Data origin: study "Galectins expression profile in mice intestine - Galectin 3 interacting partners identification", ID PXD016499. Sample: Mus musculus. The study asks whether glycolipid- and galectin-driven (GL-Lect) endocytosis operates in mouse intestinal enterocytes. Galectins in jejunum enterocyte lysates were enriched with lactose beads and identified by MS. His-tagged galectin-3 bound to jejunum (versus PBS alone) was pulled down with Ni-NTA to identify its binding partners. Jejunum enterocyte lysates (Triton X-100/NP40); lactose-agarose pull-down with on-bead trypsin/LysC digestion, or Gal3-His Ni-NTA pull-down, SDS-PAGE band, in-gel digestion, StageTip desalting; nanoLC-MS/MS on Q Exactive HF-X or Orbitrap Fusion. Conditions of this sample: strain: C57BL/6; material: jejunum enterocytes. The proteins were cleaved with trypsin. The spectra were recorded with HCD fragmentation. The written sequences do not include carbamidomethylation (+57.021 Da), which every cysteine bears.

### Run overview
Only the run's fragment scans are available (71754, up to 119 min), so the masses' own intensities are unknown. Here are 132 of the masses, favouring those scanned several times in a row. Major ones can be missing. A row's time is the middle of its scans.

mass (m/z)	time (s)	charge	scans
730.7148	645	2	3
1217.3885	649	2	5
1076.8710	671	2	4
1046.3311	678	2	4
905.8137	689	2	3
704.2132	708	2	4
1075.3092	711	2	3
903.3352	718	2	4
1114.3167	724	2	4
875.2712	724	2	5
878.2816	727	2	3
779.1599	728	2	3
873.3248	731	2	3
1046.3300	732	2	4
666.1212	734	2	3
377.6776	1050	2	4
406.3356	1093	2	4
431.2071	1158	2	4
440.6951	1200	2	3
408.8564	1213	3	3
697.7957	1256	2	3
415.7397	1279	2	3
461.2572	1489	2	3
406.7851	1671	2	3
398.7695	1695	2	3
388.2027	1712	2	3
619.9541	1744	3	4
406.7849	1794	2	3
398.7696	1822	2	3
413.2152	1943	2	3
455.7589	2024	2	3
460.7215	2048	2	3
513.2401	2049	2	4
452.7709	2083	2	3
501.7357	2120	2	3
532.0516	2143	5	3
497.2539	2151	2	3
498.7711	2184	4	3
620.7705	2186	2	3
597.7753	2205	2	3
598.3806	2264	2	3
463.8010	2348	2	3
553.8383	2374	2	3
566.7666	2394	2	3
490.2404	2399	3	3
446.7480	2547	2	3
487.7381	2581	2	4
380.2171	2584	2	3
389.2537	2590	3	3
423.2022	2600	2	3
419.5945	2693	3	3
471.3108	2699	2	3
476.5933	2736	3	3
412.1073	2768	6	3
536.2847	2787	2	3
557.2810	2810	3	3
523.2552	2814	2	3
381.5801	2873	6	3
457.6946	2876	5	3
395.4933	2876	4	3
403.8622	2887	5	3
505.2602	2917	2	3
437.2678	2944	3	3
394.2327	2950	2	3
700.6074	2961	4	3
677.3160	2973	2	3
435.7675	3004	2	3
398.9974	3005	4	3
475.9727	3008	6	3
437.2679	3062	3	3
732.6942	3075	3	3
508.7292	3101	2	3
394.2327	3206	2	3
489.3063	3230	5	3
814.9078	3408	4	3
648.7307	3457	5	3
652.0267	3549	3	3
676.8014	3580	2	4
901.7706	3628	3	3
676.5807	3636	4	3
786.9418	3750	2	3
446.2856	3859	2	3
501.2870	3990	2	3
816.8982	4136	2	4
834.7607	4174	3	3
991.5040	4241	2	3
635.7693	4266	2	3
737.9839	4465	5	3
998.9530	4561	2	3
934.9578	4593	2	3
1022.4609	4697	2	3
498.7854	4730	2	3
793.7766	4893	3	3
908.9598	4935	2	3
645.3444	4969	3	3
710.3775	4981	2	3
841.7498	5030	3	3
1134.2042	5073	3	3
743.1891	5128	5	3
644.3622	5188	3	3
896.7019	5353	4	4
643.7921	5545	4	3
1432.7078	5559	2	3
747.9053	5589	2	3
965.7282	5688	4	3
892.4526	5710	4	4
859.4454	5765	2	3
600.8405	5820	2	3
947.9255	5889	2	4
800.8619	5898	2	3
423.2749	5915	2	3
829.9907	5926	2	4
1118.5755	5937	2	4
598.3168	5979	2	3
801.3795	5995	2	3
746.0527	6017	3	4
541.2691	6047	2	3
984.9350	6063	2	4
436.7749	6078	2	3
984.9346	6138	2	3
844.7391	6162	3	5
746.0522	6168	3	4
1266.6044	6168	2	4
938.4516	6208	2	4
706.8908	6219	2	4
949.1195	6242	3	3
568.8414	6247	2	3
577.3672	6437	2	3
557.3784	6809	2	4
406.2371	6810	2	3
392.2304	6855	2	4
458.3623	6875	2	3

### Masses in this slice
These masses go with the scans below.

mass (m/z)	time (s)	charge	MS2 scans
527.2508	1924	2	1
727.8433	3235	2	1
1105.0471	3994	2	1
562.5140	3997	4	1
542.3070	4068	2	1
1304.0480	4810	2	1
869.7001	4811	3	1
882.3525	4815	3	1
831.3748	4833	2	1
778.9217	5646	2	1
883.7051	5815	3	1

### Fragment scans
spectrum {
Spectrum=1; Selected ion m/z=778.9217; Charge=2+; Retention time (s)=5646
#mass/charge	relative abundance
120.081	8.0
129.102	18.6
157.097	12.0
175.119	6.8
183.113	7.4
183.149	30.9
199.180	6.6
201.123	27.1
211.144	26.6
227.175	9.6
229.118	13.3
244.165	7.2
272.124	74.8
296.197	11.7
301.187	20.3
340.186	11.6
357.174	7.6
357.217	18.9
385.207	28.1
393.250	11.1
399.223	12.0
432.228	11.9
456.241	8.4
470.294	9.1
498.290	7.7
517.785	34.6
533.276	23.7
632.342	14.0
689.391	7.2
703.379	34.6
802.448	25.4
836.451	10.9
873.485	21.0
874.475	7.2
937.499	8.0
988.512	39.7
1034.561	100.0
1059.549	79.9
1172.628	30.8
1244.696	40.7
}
Peptide: DLGLGLGELSAREAR - 90%
Annotated peaks:
175.12: y1
201.12: a2
229.12: b2
399.22: b4
456.24: b5
802.45: y7
937.50: b10-H2O
988.51: y9

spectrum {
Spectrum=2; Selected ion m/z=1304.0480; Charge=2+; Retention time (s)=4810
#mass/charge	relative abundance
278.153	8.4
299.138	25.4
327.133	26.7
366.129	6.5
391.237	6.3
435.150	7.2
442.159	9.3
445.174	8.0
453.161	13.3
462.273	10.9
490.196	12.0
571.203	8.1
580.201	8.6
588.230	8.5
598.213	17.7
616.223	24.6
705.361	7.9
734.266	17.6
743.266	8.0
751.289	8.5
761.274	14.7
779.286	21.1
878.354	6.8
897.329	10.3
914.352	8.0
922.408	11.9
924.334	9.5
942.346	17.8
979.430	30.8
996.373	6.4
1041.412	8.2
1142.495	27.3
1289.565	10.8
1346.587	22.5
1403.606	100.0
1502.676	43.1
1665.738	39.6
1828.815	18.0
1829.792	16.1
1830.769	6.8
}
Peptide: YYSSDYYYVGGFYGGCNEALMK - 99%
Annotated peaks:
278.15: y2
299.14: a2
327.13: b2
366.13: internal SDY
391.24: y3
442.16: internal DYY
453.16: internal YSSD
462.27: y4
490.20: internal YYY
588.23: a5
598.21: b5-H2O
616.22: b5
705.36: y6
751.29: a6
761.27: b6-H2O
779.29: b6
914.35: a7
922.41: y8
924.33: b7-H2O
942.35: b7
979.43: y9
1142.50: y10
1289.57: y11
1346.59: y12
1403.61: y13
1502.68: y14
1665.74: y15
1828.82: y16

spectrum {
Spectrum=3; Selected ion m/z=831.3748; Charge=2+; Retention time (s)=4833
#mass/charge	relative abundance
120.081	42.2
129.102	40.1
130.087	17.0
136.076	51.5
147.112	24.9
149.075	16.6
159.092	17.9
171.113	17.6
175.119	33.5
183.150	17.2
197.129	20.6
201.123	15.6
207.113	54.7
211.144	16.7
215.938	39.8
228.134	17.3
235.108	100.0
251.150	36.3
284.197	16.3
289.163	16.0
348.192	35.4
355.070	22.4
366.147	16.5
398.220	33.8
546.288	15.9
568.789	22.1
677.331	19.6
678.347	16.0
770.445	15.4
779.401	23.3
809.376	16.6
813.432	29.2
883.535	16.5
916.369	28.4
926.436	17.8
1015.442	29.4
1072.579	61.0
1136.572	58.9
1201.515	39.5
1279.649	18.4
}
Peptide: AYMCPLM[+15.9949]TFIEGGR - 99%
Annotated peaks:
120.08: F immonium
136.08: Y immonium
175.12: y1
207.11: a2
235.11: b2
289.16: y3
366.15: b3
568.79: y10++
678.35: y6
779.40: y7
926.44: y8
1072.58: y10-CH4SO
1136.57: y10

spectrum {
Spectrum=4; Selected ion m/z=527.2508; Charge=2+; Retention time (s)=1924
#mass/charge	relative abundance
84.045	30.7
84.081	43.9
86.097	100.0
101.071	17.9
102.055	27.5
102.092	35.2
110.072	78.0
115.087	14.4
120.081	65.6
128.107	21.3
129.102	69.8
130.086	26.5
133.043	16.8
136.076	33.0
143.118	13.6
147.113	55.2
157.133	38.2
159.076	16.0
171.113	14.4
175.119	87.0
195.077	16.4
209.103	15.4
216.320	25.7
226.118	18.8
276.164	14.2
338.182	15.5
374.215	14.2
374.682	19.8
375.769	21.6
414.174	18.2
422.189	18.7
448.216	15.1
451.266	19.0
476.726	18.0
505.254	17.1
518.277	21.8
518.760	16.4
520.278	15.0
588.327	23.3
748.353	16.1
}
Peptide: TGFCHLYR - 99%
Annotated peaks:
86.10: L/I immonium
110.07: H immonium
120.08: F immonium
133.04: C(cam) immonium
136.08: Y immonium
159.08: b2
175.12: y1
338.18: y2
374.68: y5++
448.22: y6++
451.27: y3
476.73: y7++
588.33: y4
748.35: y5

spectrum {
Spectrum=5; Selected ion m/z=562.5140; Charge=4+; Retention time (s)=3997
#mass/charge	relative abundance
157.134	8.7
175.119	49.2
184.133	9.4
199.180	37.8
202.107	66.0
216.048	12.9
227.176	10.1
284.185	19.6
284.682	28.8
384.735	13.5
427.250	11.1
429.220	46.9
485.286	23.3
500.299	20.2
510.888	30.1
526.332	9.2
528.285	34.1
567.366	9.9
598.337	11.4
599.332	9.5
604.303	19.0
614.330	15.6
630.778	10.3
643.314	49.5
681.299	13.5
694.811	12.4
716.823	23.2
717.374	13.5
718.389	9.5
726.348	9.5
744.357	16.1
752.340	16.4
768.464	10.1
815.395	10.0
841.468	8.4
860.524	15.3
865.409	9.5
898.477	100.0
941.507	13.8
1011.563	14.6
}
Peptide: RGTGGVDTAATGSVFDISNLDR with a calcium ion in place of two protons (+37.947 Da); the site is not settled - 40%; or anything else - 60%
Annotated peaks:
175.12: y1
429.22: b5
528.29: b6
604.30: y5
630.78: y11++
643.31: b7
681.30: y12++
716.82: y13++
726.35: b8-H2O
744.36: b8
752.34: y14++
815.40: b9

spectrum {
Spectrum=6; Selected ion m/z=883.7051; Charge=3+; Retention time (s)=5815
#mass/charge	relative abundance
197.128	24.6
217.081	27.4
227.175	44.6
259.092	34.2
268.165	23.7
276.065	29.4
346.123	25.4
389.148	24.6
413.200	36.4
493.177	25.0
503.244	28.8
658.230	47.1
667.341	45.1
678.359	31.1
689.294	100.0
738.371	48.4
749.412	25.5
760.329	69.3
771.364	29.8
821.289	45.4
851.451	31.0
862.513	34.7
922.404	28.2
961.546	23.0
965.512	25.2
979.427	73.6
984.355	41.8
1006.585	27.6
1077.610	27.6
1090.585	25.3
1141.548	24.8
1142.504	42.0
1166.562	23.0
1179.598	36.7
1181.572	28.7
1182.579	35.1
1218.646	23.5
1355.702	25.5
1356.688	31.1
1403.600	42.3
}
Peptide: [+42.0106]-YYSSDYYYVGGFYGGCNEALMK - 40%; or anything else - 60%
Annotated peaks:
658.23: b5
821.29: b6
922.40: y8
979.43: y9
984.36: b7
1403.60: y13

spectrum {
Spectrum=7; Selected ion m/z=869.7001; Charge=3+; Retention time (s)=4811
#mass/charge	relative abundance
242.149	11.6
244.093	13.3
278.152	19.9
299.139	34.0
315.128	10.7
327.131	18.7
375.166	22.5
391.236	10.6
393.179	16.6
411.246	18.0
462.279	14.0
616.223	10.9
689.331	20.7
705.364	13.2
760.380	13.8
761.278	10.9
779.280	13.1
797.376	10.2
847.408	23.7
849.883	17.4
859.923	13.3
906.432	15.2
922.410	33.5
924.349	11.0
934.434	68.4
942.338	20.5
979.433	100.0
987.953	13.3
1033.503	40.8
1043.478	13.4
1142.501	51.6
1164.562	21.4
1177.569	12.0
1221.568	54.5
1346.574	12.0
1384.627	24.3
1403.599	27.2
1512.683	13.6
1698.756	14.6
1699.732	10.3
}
Same neutral mass as scan 2, in a different charge state and at about the same time. Shared peaks include scan 2's y3, y4, y6, y8, y9, y10, y12 and y13.
Peptide: YYSSDYYYVGGFYGGCNEALMK - 99%
Annotated peaks:
244.09: internal NE
278.15: y2
299.14: a2
315.13: internal NEA
327.13: b2
391.24: y3
462.28: y4
616.22: b5
705.36: y6
761.28: b6-H2O
779.28: b6
922.41: y8
924.35: b7-H2O
942.34: b7
979.43: y9
1142.50: y10
1346.57: y12
1403.60: y13
Likely interfering peptide: YTQLQYIGEGAYGMVSSAYDHVR, 3+, precursor 870.08. Ions: y3 411.25, y5 689.33, b6 797.38, y7 847.41, y8 934.43, y9 1033.50, y11 1221.57, y12 1384.63, y14 1512.68, y16 1698.76

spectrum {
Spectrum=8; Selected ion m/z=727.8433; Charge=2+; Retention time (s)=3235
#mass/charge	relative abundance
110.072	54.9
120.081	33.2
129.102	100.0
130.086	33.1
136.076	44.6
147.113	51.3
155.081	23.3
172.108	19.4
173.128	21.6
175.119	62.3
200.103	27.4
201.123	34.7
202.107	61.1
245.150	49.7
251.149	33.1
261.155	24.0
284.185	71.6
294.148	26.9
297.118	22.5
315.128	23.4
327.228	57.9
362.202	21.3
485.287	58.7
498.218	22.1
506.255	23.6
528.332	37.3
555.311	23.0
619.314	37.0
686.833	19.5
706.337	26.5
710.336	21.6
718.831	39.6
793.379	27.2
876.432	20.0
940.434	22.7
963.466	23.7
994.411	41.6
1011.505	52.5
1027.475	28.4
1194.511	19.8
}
Peptide: QADLSFSSPVEM[+15.9949]K - 99%
Annotated peaks:
120.08: F immonium
129.10: y1-H2O
130.09: y1-NH3
147.11: y1
172.11: a2
200.10: b2
294.15: y2
297.12: b3-H2O
315.13: b3
498.22: b5-NH3
555.31: y5-CH4SO
619.31: y5
706.34: y6
718.83: p-H2O++
793.38: y7
940.43: y8
1027.48: y9

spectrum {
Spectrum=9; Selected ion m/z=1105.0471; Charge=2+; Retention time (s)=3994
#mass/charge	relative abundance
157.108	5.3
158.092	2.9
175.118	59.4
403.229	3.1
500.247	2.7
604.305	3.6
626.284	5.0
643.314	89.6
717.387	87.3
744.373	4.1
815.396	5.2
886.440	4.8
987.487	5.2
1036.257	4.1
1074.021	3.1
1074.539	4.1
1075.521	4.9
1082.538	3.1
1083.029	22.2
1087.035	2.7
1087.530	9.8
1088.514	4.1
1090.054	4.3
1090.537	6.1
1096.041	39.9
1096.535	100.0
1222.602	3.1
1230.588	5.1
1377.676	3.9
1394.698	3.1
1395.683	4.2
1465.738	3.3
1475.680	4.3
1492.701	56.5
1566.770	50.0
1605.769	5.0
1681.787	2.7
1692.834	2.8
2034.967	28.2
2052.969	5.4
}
Peptide: RGTGGVDTAATGSVFDISNLDR - 99%
Annotated peaks:
157.11: y1-H2O
158.09: y1-NH3
175.12: y1
403.23: y3
500.25: y4-NH3
604.31: y5
626.28: b7-NH3
643.31: b7
717.39: y6
744.37: b8
815.40: b9
886.44: b10
987.49: b11
1096.04: p-H2O++
1096.54: p-NH3++
1222.60: y11
1230.59: b14
1377.68: b15
1394.70: y13
1465.74: y14
1475.68: b16-NH3
1492.70: b16
1566.77: y15
1605.77: b17
1681.79: y16
1692.83: b18
2034.97: b21
2052.97: y21

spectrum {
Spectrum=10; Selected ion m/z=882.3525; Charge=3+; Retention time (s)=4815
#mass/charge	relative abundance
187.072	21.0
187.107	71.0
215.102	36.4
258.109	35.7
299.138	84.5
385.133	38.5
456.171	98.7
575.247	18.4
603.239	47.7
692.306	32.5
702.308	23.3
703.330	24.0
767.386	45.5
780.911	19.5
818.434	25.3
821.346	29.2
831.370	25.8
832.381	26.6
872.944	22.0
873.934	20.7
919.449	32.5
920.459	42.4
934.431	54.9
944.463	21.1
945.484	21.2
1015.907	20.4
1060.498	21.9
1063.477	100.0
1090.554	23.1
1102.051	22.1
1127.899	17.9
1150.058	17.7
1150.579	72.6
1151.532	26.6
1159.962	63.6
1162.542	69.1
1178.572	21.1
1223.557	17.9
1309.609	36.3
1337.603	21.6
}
Peptide: YYSSDYYYVGGFYGGCNEALMK and a potassium ion in place of a proton (+37.956 Da), position not fixed by the fragments - 35%; or anything else - 65%
Annotated peaks:
299.14: a2
1159.96: y20++

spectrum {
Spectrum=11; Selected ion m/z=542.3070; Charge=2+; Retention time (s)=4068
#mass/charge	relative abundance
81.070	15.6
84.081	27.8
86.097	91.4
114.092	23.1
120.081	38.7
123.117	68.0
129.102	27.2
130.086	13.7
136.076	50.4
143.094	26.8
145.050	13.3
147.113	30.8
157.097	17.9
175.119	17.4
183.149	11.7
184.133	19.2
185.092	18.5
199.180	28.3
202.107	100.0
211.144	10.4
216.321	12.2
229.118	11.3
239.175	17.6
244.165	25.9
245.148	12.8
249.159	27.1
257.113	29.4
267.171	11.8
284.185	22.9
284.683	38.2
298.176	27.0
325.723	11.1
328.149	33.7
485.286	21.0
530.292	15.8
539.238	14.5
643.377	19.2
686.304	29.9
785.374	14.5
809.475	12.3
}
Peptide: [+42.0106]-VDALLSAQPK - 85%; or anything else - 15%
Annotated peaks:
84.08: K-NH3 immonium
86.10: L/I immonium
114.09: a1
129.10: y1-H2O
130.09: y1-NH3
147.11: y1
229.12: a2
244.17: y2
257.11: b2
328.15: b3
530.29: y5
643.38: y6

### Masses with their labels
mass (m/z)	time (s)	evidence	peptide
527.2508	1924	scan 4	TGFCHLYR
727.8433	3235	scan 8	QADLSFSSPVEM[+15.9949]K
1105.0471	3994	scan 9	RGTGGVDTAATGSVFDISNLDR
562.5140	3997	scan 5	RGTGGVDTAATGSVFDISNLDR + a calcium ion in place of two protons (+37.947 Da) (site open) (only a guess)
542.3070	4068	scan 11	[+42.0106]-VDALLSAQPK
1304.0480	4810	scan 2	YYSSDYYYVGGFYGGCNEALMK
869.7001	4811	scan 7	YYSSDYYYVGGFYGGCNEALMK
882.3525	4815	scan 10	YYSSDYYYVGGFYGGCNEALMK plus a potassium ion in place of a proton (+37.956 Da), site not determined (only a guess)
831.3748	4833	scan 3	AYMCPLM[+15.9949]TFIEGGR
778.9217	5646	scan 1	DLGLGLGELSAREAR
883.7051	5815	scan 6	[+42.0106]-YYSSDYYYVGGFYGGCNEALMK (only a guess)